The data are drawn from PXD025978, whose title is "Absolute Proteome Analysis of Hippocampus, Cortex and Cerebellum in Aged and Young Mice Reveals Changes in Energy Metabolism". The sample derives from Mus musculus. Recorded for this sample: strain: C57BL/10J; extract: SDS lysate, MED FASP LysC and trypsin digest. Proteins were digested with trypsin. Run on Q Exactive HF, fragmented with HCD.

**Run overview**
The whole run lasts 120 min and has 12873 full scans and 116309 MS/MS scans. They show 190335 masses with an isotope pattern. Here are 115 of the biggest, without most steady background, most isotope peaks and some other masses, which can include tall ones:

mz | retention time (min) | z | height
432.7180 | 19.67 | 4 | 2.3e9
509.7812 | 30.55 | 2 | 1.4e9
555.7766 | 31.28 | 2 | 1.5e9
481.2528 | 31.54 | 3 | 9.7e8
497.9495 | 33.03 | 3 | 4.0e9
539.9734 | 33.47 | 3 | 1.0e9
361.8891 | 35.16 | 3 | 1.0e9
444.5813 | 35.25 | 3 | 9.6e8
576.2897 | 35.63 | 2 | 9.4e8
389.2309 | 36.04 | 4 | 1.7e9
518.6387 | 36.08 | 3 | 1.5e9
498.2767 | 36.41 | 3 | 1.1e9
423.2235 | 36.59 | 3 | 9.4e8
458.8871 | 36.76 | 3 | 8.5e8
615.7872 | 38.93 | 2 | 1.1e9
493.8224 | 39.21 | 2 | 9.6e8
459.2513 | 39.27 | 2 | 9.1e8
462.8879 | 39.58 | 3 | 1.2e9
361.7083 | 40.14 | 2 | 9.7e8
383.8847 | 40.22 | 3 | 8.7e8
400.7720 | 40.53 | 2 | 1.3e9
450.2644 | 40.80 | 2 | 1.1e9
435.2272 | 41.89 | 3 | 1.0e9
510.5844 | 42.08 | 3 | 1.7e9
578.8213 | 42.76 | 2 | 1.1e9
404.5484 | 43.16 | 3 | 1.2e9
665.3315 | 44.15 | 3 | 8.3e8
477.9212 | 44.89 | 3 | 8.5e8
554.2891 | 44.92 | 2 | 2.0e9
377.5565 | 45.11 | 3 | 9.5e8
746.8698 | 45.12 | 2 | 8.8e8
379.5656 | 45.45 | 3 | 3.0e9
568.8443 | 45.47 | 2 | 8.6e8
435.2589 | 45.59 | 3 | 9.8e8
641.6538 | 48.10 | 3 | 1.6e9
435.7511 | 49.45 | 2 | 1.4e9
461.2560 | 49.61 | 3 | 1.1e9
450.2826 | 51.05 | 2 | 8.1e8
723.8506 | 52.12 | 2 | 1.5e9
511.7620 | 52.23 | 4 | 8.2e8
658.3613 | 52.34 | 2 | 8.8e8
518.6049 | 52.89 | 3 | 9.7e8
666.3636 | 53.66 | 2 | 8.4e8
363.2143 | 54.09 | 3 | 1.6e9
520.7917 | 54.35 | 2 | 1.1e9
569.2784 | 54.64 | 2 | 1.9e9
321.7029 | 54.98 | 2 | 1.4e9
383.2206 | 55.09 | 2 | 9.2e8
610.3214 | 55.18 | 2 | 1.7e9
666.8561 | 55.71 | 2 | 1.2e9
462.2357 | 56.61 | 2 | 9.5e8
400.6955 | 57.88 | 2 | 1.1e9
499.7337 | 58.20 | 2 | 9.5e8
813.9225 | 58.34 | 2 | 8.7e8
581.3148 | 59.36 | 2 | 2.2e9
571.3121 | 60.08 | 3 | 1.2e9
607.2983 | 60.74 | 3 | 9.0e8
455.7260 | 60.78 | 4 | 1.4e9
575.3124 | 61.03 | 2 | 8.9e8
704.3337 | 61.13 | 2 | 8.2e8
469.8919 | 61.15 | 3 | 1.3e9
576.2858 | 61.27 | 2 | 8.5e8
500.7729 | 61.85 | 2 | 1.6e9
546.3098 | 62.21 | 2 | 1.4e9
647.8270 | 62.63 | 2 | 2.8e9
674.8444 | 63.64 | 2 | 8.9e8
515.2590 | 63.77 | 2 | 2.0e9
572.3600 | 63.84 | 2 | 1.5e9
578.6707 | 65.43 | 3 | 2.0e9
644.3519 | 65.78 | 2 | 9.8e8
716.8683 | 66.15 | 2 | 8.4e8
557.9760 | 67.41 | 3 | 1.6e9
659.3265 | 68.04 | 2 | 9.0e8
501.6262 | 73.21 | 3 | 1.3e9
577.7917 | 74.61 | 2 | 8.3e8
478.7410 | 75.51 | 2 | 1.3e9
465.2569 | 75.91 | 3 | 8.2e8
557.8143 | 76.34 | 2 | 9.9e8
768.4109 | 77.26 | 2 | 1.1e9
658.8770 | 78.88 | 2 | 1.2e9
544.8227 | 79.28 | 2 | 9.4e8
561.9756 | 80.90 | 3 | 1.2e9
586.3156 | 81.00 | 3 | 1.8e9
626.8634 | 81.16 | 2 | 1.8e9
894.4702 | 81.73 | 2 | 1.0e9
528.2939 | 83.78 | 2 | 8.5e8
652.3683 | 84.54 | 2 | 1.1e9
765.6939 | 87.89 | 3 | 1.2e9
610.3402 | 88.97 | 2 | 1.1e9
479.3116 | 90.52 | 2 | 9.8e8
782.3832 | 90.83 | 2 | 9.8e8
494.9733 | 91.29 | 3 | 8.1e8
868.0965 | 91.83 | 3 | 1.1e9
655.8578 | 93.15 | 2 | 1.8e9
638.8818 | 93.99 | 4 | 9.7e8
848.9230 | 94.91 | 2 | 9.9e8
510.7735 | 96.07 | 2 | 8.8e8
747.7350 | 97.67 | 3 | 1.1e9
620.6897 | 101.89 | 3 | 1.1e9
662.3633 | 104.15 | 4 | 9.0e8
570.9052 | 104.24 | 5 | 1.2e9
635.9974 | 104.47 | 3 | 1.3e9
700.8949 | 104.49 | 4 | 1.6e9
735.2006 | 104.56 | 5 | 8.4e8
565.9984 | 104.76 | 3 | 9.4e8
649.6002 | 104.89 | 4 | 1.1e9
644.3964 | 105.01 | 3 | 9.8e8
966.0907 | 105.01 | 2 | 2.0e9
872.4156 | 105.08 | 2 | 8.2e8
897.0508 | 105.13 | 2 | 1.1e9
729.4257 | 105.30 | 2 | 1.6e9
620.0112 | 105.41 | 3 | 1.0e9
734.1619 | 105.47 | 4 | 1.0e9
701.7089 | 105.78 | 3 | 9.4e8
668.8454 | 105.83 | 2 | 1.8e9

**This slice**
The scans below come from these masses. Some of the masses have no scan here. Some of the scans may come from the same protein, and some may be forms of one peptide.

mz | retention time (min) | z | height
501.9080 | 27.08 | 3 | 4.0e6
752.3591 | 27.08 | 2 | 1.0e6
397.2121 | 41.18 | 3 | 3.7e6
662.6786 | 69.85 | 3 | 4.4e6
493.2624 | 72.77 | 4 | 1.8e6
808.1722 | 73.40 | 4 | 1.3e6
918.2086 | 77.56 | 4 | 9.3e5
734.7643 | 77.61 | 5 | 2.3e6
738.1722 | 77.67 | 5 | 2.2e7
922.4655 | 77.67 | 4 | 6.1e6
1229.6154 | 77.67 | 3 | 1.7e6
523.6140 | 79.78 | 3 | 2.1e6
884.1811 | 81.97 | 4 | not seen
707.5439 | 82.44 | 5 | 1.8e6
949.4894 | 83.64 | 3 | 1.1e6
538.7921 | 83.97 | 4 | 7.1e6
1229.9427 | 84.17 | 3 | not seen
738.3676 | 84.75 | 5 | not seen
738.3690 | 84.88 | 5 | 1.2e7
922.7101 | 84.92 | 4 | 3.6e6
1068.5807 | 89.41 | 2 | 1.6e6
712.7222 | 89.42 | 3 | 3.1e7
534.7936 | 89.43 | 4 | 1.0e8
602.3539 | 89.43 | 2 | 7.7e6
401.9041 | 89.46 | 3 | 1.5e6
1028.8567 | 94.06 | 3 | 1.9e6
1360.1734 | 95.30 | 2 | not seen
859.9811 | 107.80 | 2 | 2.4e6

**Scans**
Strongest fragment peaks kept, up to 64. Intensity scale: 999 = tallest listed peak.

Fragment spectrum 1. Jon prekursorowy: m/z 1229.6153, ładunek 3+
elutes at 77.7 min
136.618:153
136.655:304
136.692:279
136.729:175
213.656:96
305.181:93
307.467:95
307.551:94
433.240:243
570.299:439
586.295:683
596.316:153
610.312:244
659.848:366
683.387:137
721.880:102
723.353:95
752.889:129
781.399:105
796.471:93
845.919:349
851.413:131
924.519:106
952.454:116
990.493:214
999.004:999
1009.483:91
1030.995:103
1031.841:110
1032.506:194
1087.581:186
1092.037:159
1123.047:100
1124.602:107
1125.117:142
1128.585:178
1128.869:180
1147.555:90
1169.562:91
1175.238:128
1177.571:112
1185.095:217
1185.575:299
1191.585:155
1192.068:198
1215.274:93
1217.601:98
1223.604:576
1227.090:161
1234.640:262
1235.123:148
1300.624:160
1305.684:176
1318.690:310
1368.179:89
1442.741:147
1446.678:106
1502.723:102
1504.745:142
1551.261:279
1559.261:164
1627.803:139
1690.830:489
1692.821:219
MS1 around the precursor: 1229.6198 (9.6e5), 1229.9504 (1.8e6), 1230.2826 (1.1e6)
Possible peptides:
- SGARVDHQTGPIVWGEPGTNGQHAFYQLIHQGTK 0.99
Peak assignments:
305.181: y3
433.240: y4
570.299: y5
586.295: b6
610.312: b12++
659.848: b13++
683.387: y6
721.880: y12++
723.353: b7
752.889: b14++
781.399: b15++
796.471: y7
845.919: b16++
851.413: b8
924.519: y8
952.454: b9
990.493: y18-NH3++
999.004: y18++
1009.483: b10
1087.581: y9
1092.037: y20++
1123.047: b22++
1185.095: y21++
1191.585: b23++
1223.604: precursor-H2O+++
1227.090: b24++
1234.640: y10
1300.624: b25++
1305.684: y11
1318.690: b13
1368.179: y25++
1442.741: y12
1502.723: b28++
1504.745: b14
1551.261: y28++
1559.261: b29++
1627.803: y14
1690.830: b16

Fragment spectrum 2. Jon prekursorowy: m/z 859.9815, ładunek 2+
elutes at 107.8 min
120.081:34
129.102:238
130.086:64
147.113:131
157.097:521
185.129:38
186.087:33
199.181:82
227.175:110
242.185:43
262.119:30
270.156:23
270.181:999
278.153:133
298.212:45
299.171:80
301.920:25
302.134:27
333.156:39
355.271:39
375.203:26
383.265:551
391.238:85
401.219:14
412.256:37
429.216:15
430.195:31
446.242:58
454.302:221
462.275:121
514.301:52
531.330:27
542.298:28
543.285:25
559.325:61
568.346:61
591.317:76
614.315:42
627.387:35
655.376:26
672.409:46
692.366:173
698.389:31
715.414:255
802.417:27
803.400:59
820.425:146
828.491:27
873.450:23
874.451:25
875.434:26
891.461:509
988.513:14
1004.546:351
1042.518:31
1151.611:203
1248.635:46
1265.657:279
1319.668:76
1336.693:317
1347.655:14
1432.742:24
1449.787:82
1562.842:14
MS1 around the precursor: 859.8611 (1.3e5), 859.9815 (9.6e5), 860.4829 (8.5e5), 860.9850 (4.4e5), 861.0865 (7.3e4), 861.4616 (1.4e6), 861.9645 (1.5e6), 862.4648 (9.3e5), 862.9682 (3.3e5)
Possible peptides:
- [Carbamyl]-ILLANFLAQTEALMK 0.90
Peak assignments:
120.081: imm(F)
129.102: a1
130.086: y1-NH3
147.113: y1
157.097: b1
185.129: internal LA
186.087: internal AN
199.181: internal LL-CO
227.175: internal LL
242.185: a2
262.119: internal NF
270.181: b2
278.153: y2
298.212: internal LLA
299.171: internal LAN
302.134: internal TEA
333.156: internal ANF
355.271: a3
375.203: internal NFL
383.265: b3
391.238: y3
412.256: internal LLAN
430.195: internal AQTE
446.242: internal LANF
454.302: b4
462.275: y4
568.346: b5
591.317: y5
692.366: y6
698.389: b6-NH3
715.414: b6
802.417: y7-H2O
803.400: y7-NH3
820.425: y7
828.491: b7
873.450: y8-H2O
874.451: y8-H2O isotope
891.461: y8
1004.546: y9
1151.611: y10
1248.635: y11-NH3
1265.657: y11
1319.668: y12-NH3
1336.693: y12
1432.742: y13-NH3
1449.787: y13

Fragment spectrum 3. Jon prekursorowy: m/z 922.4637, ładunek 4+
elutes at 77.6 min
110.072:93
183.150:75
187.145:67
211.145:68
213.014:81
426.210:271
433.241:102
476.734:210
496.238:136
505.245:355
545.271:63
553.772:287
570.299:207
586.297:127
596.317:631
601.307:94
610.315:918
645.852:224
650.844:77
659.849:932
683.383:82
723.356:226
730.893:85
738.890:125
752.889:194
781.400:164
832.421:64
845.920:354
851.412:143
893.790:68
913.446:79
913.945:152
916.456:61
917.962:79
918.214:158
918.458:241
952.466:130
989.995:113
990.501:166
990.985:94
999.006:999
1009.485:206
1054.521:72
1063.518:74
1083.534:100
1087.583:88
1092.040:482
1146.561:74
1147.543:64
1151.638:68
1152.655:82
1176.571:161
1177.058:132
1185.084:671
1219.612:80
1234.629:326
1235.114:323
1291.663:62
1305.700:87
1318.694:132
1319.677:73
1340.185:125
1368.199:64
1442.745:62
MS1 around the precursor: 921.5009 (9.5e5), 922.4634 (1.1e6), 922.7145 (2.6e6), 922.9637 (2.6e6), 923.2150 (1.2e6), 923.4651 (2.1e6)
The same neutral mass as scan 1, at another charge and at about the same time. The peaks in common include scan 1's y6, y9, y11, y12, y18++, y20++, y21++ and y25++.
Possible peptides:
- SGARVDHQTGPIVWGEPGTNGQHAFYQLIHQGTK 0.99
Peak assignments:
110.072: imm(H)
183.150: internal PI-CO
211.145: internal PI
426.210: b8++
433.241: y4
476.734: b9++
496.238: b10-H2O++
505.245: b10++
553.772: b11++
570.299: y5
586.297: b6
601.307: b12-H2O++
610.315: b12++
650.844: b13-H2O++
659.849: b13++
683.383: y6
723.356: b7
752.889: b14++
781.400: b15++
845.920: b16++
851.412: b8
913.446: y16-NH3++
913.945: b18-H2O++
917.962: precursor-H2O++++
918.214: precursor-NH3++++
918.458: precursor-NH3++++ isotope
952.466: b9
989.995: y18-H2O++
990.501: y18-NH3++
999.006: y18++
1009.485: b10
1054.521: y19-H2O++
1063.518: y19++
1083.534: y20-NH3++
1087.583: y9
1092.040: y20++
1176.571: y21-NH3++
1185.084: y21++
1219.612: b12
1305.700: y11
1318.694: b13
1368.199: y25++
1442.745: y12

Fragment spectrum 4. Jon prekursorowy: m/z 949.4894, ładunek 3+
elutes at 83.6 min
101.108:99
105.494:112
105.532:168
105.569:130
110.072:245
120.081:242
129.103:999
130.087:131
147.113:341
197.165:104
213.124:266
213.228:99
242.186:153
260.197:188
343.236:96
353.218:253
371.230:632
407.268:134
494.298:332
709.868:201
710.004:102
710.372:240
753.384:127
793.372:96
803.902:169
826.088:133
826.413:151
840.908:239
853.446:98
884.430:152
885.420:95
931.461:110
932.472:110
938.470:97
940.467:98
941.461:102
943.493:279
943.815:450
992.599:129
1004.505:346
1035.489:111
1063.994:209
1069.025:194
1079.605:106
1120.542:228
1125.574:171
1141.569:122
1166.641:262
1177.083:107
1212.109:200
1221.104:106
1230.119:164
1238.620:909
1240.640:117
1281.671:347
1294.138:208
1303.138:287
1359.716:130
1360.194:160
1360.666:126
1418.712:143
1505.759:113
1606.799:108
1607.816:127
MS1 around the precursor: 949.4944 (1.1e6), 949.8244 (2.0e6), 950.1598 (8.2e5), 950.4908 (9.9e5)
Possible peptides:
- KIEPELEGSSAVTSHDSSTNGLISFIK 0.99
Peak assignments:
101.108: a1
110.072: imm(H)
120.081: imm(F)
129.103: y1-H2O
130.087: y1-NH3
147.113: y1
242.186: b2
260.197: y2
343.236: a3
353.218: b3-H2O
371.230: b3
407.268: y3
494.298: y4
709.868: y13++
710.372: y13++ isotope
753.384: y14++
803.902: y15++
840.908: b16++
853.446: y16++
884.430: b17++
932.472: y18++
943.493: precursor-H2O+++
943.815: precursor-NH3+++
1004.505: y20++
1035.489: b20++
1063.994: b21++
1069.025: y21++
1079.605: y10
1120.542: b22++
1125.574: y22++
1141.569: b11
1166.641: y11
1177.083: b23++
1230.119: y24-NH3++
1238.620: y24++
1240.640: b12
1281.671: y12
1294.138: b25++
1303.138: y25++
1418.712: y13
1505.759: y14
1606.799: y15
1607.816: y15 isotope

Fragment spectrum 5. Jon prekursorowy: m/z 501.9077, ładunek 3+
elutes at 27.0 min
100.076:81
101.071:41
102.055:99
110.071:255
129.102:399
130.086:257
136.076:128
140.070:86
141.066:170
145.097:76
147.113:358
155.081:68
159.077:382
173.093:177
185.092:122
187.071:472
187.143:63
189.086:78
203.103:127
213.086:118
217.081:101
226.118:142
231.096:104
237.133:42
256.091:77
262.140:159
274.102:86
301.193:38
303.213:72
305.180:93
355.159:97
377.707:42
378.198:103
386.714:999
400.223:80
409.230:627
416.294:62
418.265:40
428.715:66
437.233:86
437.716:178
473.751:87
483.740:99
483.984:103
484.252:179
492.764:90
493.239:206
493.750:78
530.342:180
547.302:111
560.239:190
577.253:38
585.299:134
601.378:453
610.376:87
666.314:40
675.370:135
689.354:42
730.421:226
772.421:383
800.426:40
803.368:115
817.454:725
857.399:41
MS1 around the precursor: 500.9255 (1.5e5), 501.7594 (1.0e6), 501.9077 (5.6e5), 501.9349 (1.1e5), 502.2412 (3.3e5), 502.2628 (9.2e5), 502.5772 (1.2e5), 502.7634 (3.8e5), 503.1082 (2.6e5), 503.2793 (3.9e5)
Possible peptides:
- ATIVHQDQAYDDK 0.90
Peak assignments:
101.071: imm(Q)
110.071: imm(H)
129.102: y1-H2O
130.086: y1-NH3
136.076: imm(Y)
145.097: a2
147.113: y1
155.081: b2-H2O
173.093: b2
189.086: y3++
262.140: y2
560.239: y9++
666.314: y11++

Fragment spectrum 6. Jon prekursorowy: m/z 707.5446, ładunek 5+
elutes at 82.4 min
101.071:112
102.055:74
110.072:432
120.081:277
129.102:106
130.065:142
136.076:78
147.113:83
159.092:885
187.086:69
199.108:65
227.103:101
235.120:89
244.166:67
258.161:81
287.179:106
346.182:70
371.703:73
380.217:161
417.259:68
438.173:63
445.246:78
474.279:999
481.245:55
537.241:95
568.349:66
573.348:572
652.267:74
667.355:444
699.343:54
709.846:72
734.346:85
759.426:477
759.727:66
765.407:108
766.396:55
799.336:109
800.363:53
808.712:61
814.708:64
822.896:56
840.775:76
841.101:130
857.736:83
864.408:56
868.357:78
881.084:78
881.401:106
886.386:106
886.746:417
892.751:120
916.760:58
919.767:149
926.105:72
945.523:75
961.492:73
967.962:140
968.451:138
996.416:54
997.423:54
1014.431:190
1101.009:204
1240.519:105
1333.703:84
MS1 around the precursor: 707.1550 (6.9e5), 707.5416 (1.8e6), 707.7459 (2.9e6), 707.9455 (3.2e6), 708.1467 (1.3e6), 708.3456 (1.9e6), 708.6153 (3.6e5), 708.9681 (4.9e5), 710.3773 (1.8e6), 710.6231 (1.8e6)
Possible peptides:
- GQDHVDFSQPEPHTVLFHEPGSFSVWVGGRGK 0.99
Peak assignments:
101.071: imm(Q)
102.055: imm(E)
110.072: imm(H)
120.081: imm(F)
129.102: y1-H2O
147.113: y1
159.092: imm(W)
199.108: internal PE-CO
227.103: internal PE
235.120: internal PH
287.179: y6++
371.703: y7-NH3++
380.217: y7++
417.259: y4
438.173: b4
445.246: y13+++
474.279: y5
537.241: b5
573.348: y6
652.267: b6
667.355: y13++
734.346: b19+++
759.426: y7
765.407: y21+++
799.336: b7
814.708: b22+++
840.775: y23+++
868.357: b8-H2O
886.386: b8
892.751: b24+++
945.523: y9
961.492: y26+++
967.962: b17++
996.416: b9-H2O
997.423: b9-H2O isotope
1014.431: b9
1101.009: b19++
1240.519: b11
1333.703: y13

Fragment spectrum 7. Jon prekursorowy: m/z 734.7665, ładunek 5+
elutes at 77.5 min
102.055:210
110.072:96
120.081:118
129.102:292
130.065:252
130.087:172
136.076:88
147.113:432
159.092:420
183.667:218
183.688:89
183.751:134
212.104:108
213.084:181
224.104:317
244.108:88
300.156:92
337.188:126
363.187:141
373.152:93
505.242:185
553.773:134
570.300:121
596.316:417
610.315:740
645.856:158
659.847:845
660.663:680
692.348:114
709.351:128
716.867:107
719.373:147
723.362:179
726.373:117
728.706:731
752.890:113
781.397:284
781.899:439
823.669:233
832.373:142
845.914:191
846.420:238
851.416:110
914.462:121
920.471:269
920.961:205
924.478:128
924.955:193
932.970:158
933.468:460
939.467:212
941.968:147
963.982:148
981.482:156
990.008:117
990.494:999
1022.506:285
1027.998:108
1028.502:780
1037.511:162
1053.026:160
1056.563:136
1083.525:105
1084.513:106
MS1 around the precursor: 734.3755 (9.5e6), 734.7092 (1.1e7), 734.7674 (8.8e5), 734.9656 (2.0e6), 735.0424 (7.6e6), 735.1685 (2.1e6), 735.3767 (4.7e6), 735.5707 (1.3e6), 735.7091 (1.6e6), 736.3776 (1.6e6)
Possible peptides:
- SGARVDHQTGPIVWGEPGTN[Ammonia-loss]GQHAFYQLIHQGTK 0.25
- SGARVDHQTGPIVWGEPGTNGQ[Ammonia-loss]HAFYQLIHQGTK 0.05
- SGARVDHQTGPIVWGEPGTNGQHAFYQ[Ammonia-loss]LIHQGTK 0.05
Peak assignments, taking the likeliest candidate:
102.055: imm(E)
110.072: imm(H)
120.081: imm(F)
129.102: y1-H2O
130.087: y1-NH3
136.076: imm(Y)
147.113: y1
159.092: imm(W)
244.108: internal WG
373.152: internal WGE
505.242: b10++
553.773: b11++
570.300: y5
610.315: b12++
659.847: b13++
660.663: y18+++
723.362: b7
752.890: b14++
781.397: b15++
781.899: b15++ isotope
845.914: b16++
846.420: b16++ isotope
851.416: b8
932.970: y17-H2O++
941.968: y17++
981.482: y18-H2O++
990.494: y18++
1083.525: y20++

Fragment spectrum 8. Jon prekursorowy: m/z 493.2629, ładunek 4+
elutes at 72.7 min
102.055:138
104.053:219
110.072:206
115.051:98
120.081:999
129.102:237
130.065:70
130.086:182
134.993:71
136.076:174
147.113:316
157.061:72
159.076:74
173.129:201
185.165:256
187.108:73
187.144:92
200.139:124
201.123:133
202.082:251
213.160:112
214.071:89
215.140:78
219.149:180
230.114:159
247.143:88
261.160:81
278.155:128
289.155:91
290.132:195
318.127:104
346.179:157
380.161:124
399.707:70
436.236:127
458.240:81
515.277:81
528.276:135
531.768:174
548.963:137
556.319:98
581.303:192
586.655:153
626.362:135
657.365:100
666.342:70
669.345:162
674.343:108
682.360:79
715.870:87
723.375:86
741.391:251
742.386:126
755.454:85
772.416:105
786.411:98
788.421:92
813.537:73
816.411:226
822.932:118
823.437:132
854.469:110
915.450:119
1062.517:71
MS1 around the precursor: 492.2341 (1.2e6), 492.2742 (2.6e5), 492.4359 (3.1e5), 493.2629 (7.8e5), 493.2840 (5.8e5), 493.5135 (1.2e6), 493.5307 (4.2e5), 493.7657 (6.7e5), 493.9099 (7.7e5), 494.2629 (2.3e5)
Possible peptides:
- GGPRVW[Oxidation]FVSNIDGTHIAK 0.25
- GGP[Oxidation]RVWFVSNIDGTHIAK 0.10
Peak assignments, taking the likeliest candidate:
110.072: imm(H)
115.051: b2
120.081: imm(F)
129.102: y1-H2O
130.086: y1-NH3
147.113: y1
200.139: y2-H2O
201.123: y2-NH3
399.707: b7-H2O++
458.240: b8++
528.276: y10++
626.362: y6
669.345: b6
723.375: y7-H2O
741.391: y7
788.421: a7
816.411: b7
854.469: y8

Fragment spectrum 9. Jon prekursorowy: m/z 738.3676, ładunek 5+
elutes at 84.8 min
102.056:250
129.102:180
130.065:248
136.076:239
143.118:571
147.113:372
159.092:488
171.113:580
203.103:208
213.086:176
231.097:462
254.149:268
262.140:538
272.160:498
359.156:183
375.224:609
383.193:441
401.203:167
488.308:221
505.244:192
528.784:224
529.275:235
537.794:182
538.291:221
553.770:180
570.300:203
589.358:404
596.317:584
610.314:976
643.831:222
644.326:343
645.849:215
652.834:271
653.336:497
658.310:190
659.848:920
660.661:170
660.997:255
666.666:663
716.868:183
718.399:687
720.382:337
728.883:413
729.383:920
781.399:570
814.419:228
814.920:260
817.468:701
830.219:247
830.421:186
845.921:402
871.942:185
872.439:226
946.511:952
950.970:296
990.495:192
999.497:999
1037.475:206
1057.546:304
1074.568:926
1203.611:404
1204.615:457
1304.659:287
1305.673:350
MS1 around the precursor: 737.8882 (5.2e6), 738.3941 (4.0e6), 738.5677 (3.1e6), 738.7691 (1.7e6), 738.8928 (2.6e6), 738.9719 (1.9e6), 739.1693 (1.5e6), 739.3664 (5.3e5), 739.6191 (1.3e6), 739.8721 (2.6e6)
Compared with scan 3, the neutral mass is about 0.98 Da heavier. The peaks in common include scan 3's b10++, b11++, b12++, b13++, b15++, b16++ and y5. Shifted by that mass, divided by the ion's charge: that scan's y18++ to 999.497.
Possible peptides:
- SGARVDHQTGPIVWGEPGTN[Deamidated]GQHAFYQLIHQGTK 0.90
Peak assignments:
102.056: imm(E)
129.102: y1-H2O
136.076: imm(Y)
147.113: y1
159.092: imm(W)
505.244: b10++
553.770: b11++
570.300: y5
610.314: b12++
659.848: b13++
666.666: y18+++
781.399: b15++
814.419: y14++
814.920: y14++ isotope
845.921: b16++
871.942: y15++
872.439: y15++ isotope
950.970: y17++
990.495: y18-H2O++
999.497: y18++

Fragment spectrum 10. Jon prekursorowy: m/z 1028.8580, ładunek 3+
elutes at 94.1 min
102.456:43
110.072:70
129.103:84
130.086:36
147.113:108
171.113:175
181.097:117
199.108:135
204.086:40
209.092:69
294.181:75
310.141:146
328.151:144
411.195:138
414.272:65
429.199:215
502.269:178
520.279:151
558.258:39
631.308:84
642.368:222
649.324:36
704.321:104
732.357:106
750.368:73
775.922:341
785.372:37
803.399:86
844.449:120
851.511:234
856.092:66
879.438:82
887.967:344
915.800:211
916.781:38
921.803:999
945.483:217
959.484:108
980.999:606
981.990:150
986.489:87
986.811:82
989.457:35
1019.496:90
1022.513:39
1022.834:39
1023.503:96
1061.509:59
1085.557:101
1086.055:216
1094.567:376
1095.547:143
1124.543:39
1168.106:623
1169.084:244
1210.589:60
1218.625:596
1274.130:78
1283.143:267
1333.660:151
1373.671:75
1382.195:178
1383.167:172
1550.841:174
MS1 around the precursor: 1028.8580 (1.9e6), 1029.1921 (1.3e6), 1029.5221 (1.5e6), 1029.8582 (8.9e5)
Possible peptides:
- [Gln->pyro-Glu]-QPIPTETFQVADSHPEVAQRVEPMGPLK 0.99
Peak assignments:
110.072: imm(H)
129.103: y1-H2O
130.086: y1-NH3
147.113: y1
171.113: internal VA
181.097: a2
199.108: internal PT
209.092: b2
294.181: a3
310.141: internal PTE-H2O
328.151: internal PTE
414.272: y4
429.199: internal PTET
502.269: b5-H2O
520.279: b5
631.308: b6-H2O
642.368: y6
649.324: b6
704.321: internal PTETFQ
732.357: b7-H2O
750.368: b7
775.922: y14++
844.449: y15++
887.967: y16++
921.803: y25+++
945.483: y17++
980.999: y18++
1085.557: y20-H2O++
1086.055: y20-NH3++
1094.567: y20++
1168.106: y21++
1218.625: y22++
1274.130: y23-H2O++
1283.143: y23++
1333.660: y24++
1373.671: y25-NH3++
1382.195: y25++
1550.841: y14

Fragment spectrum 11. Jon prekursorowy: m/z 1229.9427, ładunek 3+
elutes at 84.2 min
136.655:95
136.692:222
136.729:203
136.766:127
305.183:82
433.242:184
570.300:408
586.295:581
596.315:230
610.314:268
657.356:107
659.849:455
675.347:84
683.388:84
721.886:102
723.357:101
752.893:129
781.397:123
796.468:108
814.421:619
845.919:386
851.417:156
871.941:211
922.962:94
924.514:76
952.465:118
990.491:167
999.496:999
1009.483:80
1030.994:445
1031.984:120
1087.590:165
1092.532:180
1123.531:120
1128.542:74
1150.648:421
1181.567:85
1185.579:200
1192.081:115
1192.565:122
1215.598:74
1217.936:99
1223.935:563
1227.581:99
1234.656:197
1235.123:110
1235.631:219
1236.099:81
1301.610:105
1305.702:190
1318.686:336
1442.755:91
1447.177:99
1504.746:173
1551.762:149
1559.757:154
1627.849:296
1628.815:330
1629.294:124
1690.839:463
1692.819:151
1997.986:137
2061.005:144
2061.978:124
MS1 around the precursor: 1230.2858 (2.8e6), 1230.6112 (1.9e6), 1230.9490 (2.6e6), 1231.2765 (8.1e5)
Same neutral mass as scan 9, at another charge. The peaks in common include scan 9's b12++, b13++, b15++, b16++, y5, y14++, y15++ and y18++.
Possible peptides:
- SGARVDHQTGPIVWGEPGTN[Deamidated]GQHAFYQLIHQGTK 0.99
Peak assignments:
305.183: y3
433.242: y4
570.300: y5
586.295: b6
610.314: b12++
659.849: b13++
683.388: y6
721.886: y12++
723.357: b7
752.893: b14++
781.397: b15++
796.468: y7
814.421: y14++
845.919: b16++
851.417: b8
871.941: y15++
922.962: b18++
924.514: y8
952.465: b9
990.491: y18-H2O++
999.496: y18++
1009.483: b10
1030.994: b20++
1087.590: y9
1092.532: y20++
1123.531: b22++
1185.579: y21++
1192.081: b23++
1223.935: precursor-H2O+++
1227.581: b24++
1234.656: y10
1235.123: y22++
1235.631: y22++ isotope
1305.702: y11
1318.686: b13
1442.755: y12
1504.746: b14
1551.762: y28++
1559.757: b29++
1627.849: y14
1690.839: b16
1997.986: y18
2061.005: b20

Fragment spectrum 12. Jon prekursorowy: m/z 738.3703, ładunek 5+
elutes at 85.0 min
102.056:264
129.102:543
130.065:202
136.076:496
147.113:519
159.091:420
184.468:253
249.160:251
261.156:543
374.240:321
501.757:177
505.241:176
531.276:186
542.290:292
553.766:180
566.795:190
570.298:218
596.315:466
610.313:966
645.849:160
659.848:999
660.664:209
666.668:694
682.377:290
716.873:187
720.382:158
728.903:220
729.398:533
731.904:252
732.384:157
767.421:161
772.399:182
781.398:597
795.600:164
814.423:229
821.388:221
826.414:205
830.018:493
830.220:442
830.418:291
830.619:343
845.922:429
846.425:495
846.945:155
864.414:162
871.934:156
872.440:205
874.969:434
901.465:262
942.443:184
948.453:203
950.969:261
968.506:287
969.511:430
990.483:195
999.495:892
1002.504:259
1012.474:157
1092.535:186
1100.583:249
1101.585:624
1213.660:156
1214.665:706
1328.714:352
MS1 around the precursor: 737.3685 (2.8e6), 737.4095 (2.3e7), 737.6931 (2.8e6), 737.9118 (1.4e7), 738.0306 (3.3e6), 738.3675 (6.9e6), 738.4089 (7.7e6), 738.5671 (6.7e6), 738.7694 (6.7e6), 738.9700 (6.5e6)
The same neutral mass as scan 11, in a different charge state. Recurring here: that scan's b13++, b15++, b16++, y5, y14++, y15++, y18++ and y20++.
Possible peptides:
- SGARVDHQTGPIVWGEPGTN[Deamidated]GQHAFYQLIHQGTK 0.85
Peak assignments:
102.056: imm(E)
129.102: y1-H2O
136.076: imm(Y)
147.113: y1
159.091: imm(W)
505.241: b10++
553.766: b11++
570.298: y5
610.313: b12++
659.848: b13++
666.668: y18+++
772.399: b15-H2O++
781.398: b15++
814.423: y14++
845.922: b16++
846.425: b16++ isotope
871.934: y15++
872.440: y15++ isotope
950.969: y17++
990.483: y18-H2O++
999.495: y18++
1092.535: y20++

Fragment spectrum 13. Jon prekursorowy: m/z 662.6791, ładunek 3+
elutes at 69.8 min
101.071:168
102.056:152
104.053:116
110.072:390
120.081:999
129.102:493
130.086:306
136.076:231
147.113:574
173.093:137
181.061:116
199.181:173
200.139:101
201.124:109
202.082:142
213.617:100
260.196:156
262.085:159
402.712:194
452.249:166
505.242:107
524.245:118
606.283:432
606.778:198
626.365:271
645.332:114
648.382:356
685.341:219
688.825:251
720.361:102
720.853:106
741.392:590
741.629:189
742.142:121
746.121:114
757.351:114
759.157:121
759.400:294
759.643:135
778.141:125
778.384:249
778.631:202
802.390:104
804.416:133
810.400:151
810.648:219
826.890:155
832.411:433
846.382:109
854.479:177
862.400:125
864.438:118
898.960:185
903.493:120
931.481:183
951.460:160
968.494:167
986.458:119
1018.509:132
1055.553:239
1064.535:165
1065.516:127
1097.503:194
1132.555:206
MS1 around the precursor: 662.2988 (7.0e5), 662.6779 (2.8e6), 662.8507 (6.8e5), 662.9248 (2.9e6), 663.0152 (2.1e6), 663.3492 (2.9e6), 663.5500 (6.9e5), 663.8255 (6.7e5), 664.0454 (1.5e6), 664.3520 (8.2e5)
Possible peptides:
- GGPRVW[Dioxidation]FVSNIDGTHIAK 0.35
Peak assignments:
110.072: imm(H)
120.081: imm(F)
129.102: y1-H2O
130.086: y1-NH3
147.113: y1
200.139: y2-H2O
201.124: y2-NH3
626.365: y6
685.341: b6
741.392: y7
804.416: a7
832.411: b7
854.479: y8
931.481: b8
1018.509: b9
1055.553: y10
1132.555: b10

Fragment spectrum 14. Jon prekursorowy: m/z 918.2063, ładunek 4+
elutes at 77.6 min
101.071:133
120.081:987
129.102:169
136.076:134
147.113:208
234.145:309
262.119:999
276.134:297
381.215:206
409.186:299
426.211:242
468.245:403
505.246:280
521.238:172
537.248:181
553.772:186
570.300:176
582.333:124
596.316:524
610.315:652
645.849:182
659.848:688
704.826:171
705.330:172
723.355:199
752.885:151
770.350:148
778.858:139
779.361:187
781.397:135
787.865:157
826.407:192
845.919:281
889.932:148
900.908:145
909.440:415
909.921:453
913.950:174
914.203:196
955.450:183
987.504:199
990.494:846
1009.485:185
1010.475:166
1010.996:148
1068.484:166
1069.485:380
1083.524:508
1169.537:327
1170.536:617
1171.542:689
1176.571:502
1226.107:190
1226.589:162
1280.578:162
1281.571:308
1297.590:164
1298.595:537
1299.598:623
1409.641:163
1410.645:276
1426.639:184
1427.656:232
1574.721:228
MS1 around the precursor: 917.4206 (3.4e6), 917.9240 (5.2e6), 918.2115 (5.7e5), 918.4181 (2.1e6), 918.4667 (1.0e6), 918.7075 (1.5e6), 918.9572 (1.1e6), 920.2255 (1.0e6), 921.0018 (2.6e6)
Possible peptides:
- SGARVDHQTGPIVWGEPGTN[Ammonia-loss]GQHAFYQLIHQGTK 0.25
- SGARVDHQTGPIVWGEPGTNGQ[Ammonia-loss]HAFYQLIHQGTK 0.05
- SGARVDHQTGPIVWGEPGTNGQHAFYQ[Ammonia-loss]LIHQGTK 0.05
Peak assignments, taking the likeliest candidate:
101.071: imm(Q)
120.081: imm(F)
129.102: y1-H2O
136.076: imm(Y)
147.113: y1
426.211: b8++
505.246: b10++
553.772: b11++
570.300: y5
610.315: b12++
659.848: b13++
723.355: b7
752.885: b14++
781.397: b15++
845.919: b16++
913.950: precursor-NH3++++
914.203: precursor-NH3++++ isotope
990.494: y18++
1009.485: b10
1083.524: y20++
1176.571: y21++
1226.107: y22++

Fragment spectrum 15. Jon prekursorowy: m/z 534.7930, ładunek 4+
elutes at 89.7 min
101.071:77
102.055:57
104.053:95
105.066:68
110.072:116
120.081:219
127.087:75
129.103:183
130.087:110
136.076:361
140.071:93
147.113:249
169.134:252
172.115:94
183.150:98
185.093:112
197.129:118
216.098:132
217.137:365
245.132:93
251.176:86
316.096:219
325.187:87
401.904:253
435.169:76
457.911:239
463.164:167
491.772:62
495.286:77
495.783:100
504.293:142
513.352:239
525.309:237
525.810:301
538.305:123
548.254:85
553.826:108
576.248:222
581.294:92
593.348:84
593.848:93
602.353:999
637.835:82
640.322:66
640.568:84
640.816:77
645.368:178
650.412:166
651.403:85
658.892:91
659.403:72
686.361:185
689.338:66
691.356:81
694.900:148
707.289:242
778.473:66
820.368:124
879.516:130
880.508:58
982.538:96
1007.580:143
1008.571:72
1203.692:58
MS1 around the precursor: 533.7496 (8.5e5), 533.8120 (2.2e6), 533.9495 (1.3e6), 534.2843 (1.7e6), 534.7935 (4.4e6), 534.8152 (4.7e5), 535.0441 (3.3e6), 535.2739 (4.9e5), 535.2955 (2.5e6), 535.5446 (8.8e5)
Possible peptides:
- MIPCDFLIPVQTQHPIRK 0.99
Peak assignments:
101.071: imm(Q)
104.053: imm(M)
110.072: imm(H)
120.081: imm(F)
129.103: y1-H2O
130.087: y1-NH3
147.113: y1
169.134: internal PV-CO
197.129: internal PV
217.137: a2
245.132: b2
316.096: internal PCD
325.187: internal PVQ
401.904: y10+++
463.164: internal PCDF
495.286: y8-H2O++
495.783: y8-NH3++
504.293: y8++
513.352: y4
553.826: y9++
576.248: internal PCDFL
593.348: y10-H2O++
593.848: y10-H2O++ isotope
602.353: y10++
650.412: y5
658.892: y11++
689.338: internal PCDFLI
691.356: internal PVQTQH
707.289: b6
778.473: y6
820.368: b7
879.516: y7
1007.580: y8
1203.692: y10

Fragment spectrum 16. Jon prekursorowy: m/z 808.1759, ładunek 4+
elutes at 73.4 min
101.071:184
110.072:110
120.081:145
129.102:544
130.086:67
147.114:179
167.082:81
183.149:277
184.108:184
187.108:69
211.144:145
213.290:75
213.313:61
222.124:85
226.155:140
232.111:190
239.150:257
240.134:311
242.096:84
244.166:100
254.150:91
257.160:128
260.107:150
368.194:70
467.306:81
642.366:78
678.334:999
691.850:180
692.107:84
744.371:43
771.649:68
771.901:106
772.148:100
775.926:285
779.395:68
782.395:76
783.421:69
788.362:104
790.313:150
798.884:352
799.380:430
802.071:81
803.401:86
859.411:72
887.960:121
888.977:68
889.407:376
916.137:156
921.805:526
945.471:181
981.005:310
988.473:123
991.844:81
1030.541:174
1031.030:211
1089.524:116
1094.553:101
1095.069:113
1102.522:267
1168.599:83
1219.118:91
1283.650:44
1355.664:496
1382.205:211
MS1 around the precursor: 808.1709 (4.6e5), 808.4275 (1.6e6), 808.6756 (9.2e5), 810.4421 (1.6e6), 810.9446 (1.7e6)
Relative to scan 10, this peptide measures about 145.12 Da heavier. Shared peaks include that scan's y6, y14++, y16++, y17++, y18++, y20++, y25++ and y25+++.
Possible peptides:
- KQPIPTETFQVADSHPEVAQRVEPMGPLK 0.90
Peak assignments:
101.071: imm(Q)
110.072: imm(H)
120.081: b2-H2O++
129.102: y1-H2O
130.086: y1-NH3
147.114: y1
239.150: b2-H2O
240.134: b2-NH3
257.160: b2
467.306: b4
642.366: y6
771.901: b14++
775.926: y14++
887.960: y16++
921.805: y25+++
945.471: y17++
981.005: y18++
991.844: y27+++
1030.541: y19++
1094.553: y20++
1382.205: y25++
Likely interfering peptide: QMPGVNVTWDGEGPK, charge 2, m/z 807.88; its peaks: y2 244.166, b2 260.107, y7 788.362, y8 889.407, y9 988.473, y10 1102.522, y13 1355.664

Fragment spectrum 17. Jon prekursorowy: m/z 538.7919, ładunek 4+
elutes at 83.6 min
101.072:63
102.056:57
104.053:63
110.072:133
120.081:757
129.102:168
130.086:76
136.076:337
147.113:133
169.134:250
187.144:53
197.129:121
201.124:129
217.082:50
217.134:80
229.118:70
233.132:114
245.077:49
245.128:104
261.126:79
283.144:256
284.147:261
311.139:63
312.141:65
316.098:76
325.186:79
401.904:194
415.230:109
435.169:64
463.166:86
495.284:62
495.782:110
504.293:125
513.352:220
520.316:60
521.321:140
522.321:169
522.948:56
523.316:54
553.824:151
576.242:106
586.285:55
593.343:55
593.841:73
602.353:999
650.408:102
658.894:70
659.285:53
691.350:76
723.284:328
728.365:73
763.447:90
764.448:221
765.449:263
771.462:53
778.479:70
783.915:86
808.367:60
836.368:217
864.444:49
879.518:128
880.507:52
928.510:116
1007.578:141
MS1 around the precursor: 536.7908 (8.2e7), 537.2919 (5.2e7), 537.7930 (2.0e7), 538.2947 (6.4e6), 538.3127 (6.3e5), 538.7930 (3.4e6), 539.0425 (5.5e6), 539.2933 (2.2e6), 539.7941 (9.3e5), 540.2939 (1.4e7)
Against scan 15, the neutral mass is about 16.00 Da heavier. Shared peaks include scan 15's y6, y7, y8, y8++, y9++, y10++, y10+++ and y11++. Shifted by that mass: scan 15's b2 to 261.126, b6 to 723.284, b7 to 836.368.
Possible peptides:
- M[Oxidation]IPCDFLIPVQTQHPIRK 0.99
Peak assignments:
101.072: imm(Q)
104.053: imm(M)
110.072: imm(H)
120.081: imm(F)
129.102: y1-H2O
130.086: y1-NH3
147.113: y1
197.129: b2-CH4SO
233.132: a2
261.126: b2
316.098: internal PCD
325.186: internal PVQ
401.904: y10+++
463.166: internal PCDF
495.284: y8-H2O++
495.782: y8-NH3++
504.293: y8++
513.352: y4
553.824: y9++
593.343: y10-H2O++
593.841: y10-NH3++
602.353: y10++
650.408: y5
658.894: y11++
659.285: b6-CH4SO
691.350: internal PVQTQH
723.284: b6
778.479: y6
836.368: b7
879.518: y7
1007.578: y8

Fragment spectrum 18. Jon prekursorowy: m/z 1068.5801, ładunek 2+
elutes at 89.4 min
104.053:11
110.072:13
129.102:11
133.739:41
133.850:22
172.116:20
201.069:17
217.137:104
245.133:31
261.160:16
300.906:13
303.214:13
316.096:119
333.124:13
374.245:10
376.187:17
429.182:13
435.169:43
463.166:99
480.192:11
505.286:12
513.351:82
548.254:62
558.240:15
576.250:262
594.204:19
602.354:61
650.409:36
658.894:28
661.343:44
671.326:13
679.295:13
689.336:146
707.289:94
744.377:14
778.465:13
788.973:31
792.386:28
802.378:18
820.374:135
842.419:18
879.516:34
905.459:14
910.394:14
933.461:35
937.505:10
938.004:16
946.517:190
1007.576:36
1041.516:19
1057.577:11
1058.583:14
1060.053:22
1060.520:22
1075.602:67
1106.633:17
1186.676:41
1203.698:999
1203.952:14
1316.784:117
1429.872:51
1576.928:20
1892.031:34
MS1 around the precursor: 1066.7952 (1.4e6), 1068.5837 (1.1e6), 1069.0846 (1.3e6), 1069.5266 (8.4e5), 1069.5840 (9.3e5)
The same neutral mass as scan 15, in a different charge state and at about the same time. The peaks in common include that scan's y4, y5, y6, y7, y8, y10, y10++ and y11++.
Possible peptides:
- MIPCDFLIPVQTQHPIRK 0.99
Peak assignments:
104.053: imm(M)
110.072: imm(H)
129.102: y1-H2O
201.069: internal PC
217.137: a2
245.133: b2
261.160: internal FL
303.214: y2
316.096: internal PCD
374.245: internal FLI
376.187: internal DFL
429.182: internal IPCD
463.166: internal PCDF
513.351: y4
576.250: internal PCDFL
602.354: y10++
650.409: y5
658.894: y11++
679.295: a6
689.336: internal PCDFLI
707.289: b6
778.465: y6
788.973: y13++
820.374: b7
879.516: y7
905.459: a8
933.461: b8
937.505: y16-H2O++
938.004: y16-NH3++
946.517: y16++
1007.576: y8
1060.053: precursor-NH3++
1106.633: y9
1186.676: y10-NH3
1203.698: y10
1316.784: y11
1429.872: y12
1576.928: y13
1892.031: y16

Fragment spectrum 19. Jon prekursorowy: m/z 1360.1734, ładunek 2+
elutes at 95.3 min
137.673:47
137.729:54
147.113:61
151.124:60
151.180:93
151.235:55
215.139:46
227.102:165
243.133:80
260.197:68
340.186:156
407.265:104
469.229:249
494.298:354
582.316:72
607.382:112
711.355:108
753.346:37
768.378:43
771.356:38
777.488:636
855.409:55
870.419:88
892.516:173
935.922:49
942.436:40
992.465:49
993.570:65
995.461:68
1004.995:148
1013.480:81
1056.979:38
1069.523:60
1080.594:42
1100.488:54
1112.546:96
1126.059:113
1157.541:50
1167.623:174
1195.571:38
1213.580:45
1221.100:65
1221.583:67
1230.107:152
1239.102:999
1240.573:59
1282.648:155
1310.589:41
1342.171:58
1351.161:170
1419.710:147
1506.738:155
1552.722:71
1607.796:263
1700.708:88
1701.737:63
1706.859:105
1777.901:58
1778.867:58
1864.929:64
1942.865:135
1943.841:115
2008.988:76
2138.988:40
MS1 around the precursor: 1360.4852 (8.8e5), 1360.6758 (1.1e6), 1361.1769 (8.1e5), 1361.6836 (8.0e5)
Compared with scan 4, this peptide measures about 127.11 Da lighter. The peaks in common include scan 4's y1, y2, y3 and y4. Moved by the same mass, divided by the ion's charge: that scan's b22++ to 1056.979 (b21++ here).
Possible peptides:
- IEPELEGSSAVTSHDSSTN[Deamidated]GLISFIK 0.99
Peak assignments:
147.113: y1
215.139: a2
227.102: internal EP
243.133: b2
260.197: y2
340.186: b3
407.265: y3
469.229: b4
494.298: y4
582.316: b5
607.382: y5
711.355: b6
768.378: b7
777.488: y7
855.409: b8
892.516: y8
942.436: b9
993.570: y9
995.461: b10-H2O
1004.995: y20++
1013.480: b10
1056.979: b21++
1069.523: y21++
1080.594: y10
1112.546: b11
1126.059: y22++
1167.623: y11
1195.571: b12-H2O
1213.580: b12
1221.583: b24-H2O++
1230.107: y24-H2O++
1239.102: y24++
1282.648: y12
1351.161: precursor-H2O++
1419.710: y13
1506.738: y14
1552.722: b15
1607.796: y15
1706.859: y16
1777.901: y17
1864.929: y18
1942.865: b19
2008.988: y20

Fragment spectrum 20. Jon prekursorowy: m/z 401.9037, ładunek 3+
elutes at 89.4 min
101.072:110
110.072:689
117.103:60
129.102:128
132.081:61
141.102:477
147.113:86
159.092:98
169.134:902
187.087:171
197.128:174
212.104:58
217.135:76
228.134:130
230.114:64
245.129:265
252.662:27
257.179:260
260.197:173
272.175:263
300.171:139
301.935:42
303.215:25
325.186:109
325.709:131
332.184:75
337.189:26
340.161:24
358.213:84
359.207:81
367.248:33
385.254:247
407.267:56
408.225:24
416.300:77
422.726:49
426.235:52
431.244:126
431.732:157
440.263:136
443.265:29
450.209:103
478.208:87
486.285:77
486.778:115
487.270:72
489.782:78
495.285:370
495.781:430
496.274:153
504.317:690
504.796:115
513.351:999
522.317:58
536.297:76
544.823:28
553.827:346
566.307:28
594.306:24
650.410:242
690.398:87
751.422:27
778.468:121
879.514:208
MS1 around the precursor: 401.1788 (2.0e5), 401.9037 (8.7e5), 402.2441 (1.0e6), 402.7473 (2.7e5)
Compared with scan 15, the neutral mass is about 932.45 Da lighter. The two peak together, so the shorter may have broken off the longer in the ion source. The peaks in common include that scan's y1, y4, y5, y6, y7 and y9++.
Possible peptides:
- PVQTQHPIRK 0.99
Peak assignments:
101.072: imm(Q)
110.072: imm(H)
129.102: y1-H2O
147.113: y1
169.134: a2
197.128: b2
212.104: internal QT-H2O
228.134: internal VQ
230.114: internal QT
257.179: y4++
303.215: y2
325.186: b3
325.709: y5++
367.248: internal PIR
408.225: b4-H2O
416.300: y3
426.235: b4
440.263: y7++
495.285: y8-H2O++
495.781: y8-NH3++
513.351: y4
544.823: y9-H2O++
553.827: y9++
650.410: y5
778.468: y6
879.514: y7

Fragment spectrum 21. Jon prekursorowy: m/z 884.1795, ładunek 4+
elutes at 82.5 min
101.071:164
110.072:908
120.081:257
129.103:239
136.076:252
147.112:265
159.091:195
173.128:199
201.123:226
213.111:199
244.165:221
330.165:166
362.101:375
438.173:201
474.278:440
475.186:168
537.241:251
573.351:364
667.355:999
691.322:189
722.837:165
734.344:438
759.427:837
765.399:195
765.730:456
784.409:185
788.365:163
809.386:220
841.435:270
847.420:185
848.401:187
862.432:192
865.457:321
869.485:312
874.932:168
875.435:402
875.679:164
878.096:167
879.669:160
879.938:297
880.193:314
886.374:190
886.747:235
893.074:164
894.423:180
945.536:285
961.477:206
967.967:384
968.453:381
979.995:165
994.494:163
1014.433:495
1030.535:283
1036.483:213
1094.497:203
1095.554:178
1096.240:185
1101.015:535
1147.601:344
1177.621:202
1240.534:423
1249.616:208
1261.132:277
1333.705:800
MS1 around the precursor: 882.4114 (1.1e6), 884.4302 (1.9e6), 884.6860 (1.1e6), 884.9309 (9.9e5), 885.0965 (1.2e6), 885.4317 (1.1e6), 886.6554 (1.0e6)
Same neutral mass as scan 6, at another charge and at about the same time. The peaks in common include scan 6's y5, y6, y7, y9, y13, y13++, y21+++ and y26+++.
Possible peptides:
- GQDHVDFSQPEPHTVLFHEPGSFSVWVGGRGK 0.99
Peak assignments:
101.071: imm(Q)
110.072: imm(H)
120.081: imm(F)
129.103: y1-H2O
147.112: y1
159.091: imm(W)
173.128: internal TV-CO
201.123: internal TV
438.173: b4
474.278: y5
537.241: b5
573.351: y6
667.355: y13++
691.322: b18+++
734.344: b19+++
759.427: y7
765.399: y21+++
765.730: y21+++ isotope
879.669: precursor-H2O++++
879.938: precursor-NH3++++
880.193: precursor-NH3++++ isotope
886.374: b8
894.423: b16++
945.536: y9
961.477: y26+++
967.967: b17++
1014.433: b9
1030.535: y19++
1036.483: b18++
1101.015: b19++
1147.601: y21++
1240.534: b11
1333.705: y13

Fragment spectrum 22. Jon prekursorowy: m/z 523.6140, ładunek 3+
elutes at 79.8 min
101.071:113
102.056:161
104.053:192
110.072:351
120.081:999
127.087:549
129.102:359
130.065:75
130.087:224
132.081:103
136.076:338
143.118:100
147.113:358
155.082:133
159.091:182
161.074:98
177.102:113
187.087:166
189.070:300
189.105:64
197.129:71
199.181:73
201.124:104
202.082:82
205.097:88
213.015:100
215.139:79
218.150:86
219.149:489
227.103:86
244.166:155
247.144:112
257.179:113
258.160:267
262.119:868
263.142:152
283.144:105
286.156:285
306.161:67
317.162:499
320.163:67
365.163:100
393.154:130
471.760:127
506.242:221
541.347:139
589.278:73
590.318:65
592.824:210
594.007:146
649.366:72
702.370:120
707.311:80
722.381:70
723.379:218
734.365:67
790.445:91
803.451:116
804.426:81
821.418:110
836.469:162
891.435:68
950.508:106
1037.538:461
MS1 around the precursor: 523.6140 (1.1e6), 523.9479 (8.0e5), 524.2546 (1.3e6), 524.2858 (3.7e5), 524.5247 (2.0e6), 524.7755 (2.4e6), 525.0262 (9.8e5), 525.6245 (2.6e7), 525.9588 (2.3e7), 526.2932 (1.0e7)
Possible peptides:
- VWFVSNID[Dehydrated]GTHIAK 0.55
- VWFVSNIDGT[Dehydrated]HIAK 0.30
Peak assignments, taking the likeliest candidate:
110.072: imm(H)
120.081: imm(F)
129.102: y1-H2O
130.087: y1-NH3
147.113: y1
159.091: imm(W)
201.124: y2-NH3
218.150: y2
258.160: a2
286.156: b2
393.154: internal D[Dehydrated]GTH
723.379: y7
836.469: y8
950.508: y9
1037.538: y10

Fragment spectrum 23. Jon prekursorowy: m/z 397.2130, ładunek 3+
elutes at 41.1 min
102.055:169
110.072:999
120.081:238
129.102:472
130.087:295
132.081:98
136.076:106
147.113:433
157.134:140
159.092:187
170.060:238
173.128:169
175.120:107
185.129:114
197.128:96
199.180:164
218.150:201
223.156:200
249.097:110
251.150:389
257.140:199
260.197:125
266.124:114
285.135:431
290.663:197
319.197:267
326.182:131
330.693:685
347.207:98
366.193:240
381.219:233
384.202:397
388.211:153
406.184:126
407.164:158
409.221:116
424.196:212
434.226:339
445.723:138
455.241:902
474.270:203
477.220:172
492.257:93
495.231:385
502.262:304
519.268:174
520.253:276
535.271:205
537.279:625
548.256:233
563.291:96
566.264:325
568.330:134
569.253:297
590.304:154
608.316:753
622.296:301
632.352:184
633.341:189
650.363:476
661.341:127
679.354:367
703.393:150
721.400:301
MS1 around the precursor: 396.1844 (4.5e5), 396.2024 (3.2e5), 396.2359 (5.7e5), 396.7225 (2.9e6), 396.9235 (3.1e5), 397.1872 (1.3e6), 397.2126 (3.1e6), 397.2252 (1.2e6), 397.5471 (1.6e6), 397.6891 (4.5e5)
Possible peptides:
- HFVALSTN[Deamidated]TAK 0.99
Peak assignments:
110.072: imm(H)
120.081: imm(F)
129.102: y1-H2O
130.087: y1-NH3
147.113: y1
218.150: y2
257.140: a2
285.135: b2
319.197: y3
366.193: b3-H2O
384.202: b3
434.226: y4
455.241: b4
535.271: y5
568.330: b5
622.296: y6

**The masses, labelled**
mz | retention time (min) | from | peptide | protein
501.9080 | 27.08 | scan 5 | ATIVHQDQAYDDK | Sema7a
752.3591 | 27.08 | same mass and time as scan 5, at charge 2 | ATIVHQDQAYDDK | Sema7a
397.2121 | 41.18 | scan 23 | HFVALSTN[Deamidated]TAK | Gpi
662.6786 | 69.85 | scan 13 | GGPRVW[Dioxidation]FVSNIDGTHIAK (only a guess) | Gpi, if the peptide is right
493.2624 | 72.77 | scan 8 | GGPRVW[Oxidation]FVSNIDGTHIAK (only a guess) | Gpi, if the peptide is right
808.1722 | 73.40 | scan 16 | KQPIPTETFQVADSHPEVAQRVEPMGPLK | Sema7a
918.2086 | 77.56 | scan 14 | SGARVDHQTGPIVWGEPGTN[Ammonia-loss]GQHAFYQLIHQGTK (only a guess) | Gpi, if the peptide is right
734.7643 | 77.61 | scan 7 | SGARVDHQTGPIVWGEPGTN[Ammonia-loss]GQHAFYQLIHQGTK (only a guess) | Gpi, if the peptide is right
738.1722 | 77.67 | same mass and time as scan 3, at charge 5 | SGARVDHQTGPIVWGEPGTNGQHAFYQLIHQGTK | Gpi
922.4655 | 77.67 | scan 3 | SGARVDHQTGPIVWGEPGTNGQHAFYQLIHQGTK | Gpi
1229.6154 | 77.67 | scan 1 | SGARVDHQTGPIVWGEPGTNGQHAFYQLIHQGTK | Gpi
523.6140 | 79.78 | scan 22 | VWFVSNID[Dehydrated]GTHIAK (site uncertain) | Gpi
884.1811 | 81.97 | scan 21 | GQDHVDFSQPEPHTVLFHEPGSFSVWVGGRGK | Sema7a
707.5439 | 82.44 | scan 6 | GQDHVDFSQPEPHTVLFHEPGSFSVWVGGRGK | Sema7a
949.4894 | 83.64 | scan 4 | KIEPELEGSSAVTSHDSSTNGLISFIK | Gpi
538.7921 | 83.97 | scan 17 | M[Oxidation]IPCDFLIPVQTQHPIRK | Gpi
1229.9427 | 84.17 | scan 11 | SGARVDHQTGPIVWGEPGTN[Deamidated]GQHAFYQLIHQGTK | Gpi
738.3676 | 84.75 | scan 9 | SGARVDHQTGPIVWGEPGTN[Deamidated]GQHAFYQLIHQGTK | Gpi
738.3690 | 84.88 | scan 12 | SGARVDHQTGPIVWGEPGTN[Deamidated]GQHAFYQLIHQGTK | Gpi
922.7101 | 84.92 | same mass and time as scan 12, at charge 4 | SGARVDHQTGPIVWGEPGTN[Deamidated]GQHAFYQLIHQGTK | Gpi
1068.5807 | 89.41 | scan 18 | MIPCDFLIPVQTQHPIRK | Gpi
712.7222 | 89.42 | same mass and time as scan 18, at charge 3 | MIPCDFLIPVQTQHPIRK | Gpi
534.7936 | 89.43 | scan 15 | MIPCDFLIPVQTQHPIRK | Gpi
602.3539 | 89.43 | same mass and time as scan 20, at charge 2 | PVQTQHPIRK | Gpi
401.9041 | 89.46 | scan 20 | PVQTQHPIRK | Gpi
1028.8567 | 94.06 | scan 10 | [Gln->pyro-Glu]-QPIPTETFQVADSHPEVAQRVEPMGPLK | Sema7a
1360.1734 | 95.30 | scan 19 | IEPELEGSSAVTSHDSSTN[Deamidated]GLISFIK | Gpi
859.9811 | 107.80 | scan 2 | [Carbamyl]-ILLANFLAQTEALMK | Gpi

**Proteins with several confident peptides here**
- Scans 1, 2, 3, 4, 9, 11, 12, 15, 17, 18, 19, 20, 22 and 23: 8 peptides of Glucose-6-phosphate isomerase (Gpi, P06745). These scans cover residues 181-194, 242-252, 367-418, 424-438 and 524-550 of its 558 residues. Scans 7, 8, 13 and 14 may belong here too.
- Scans 5, 6, 10, 16 and 21: 4 peptides of Semaphorin-7A (Sema7a, Q9QUR8). These scans cover residues 60-91, 225-237 and 368-396 of its 664 residues.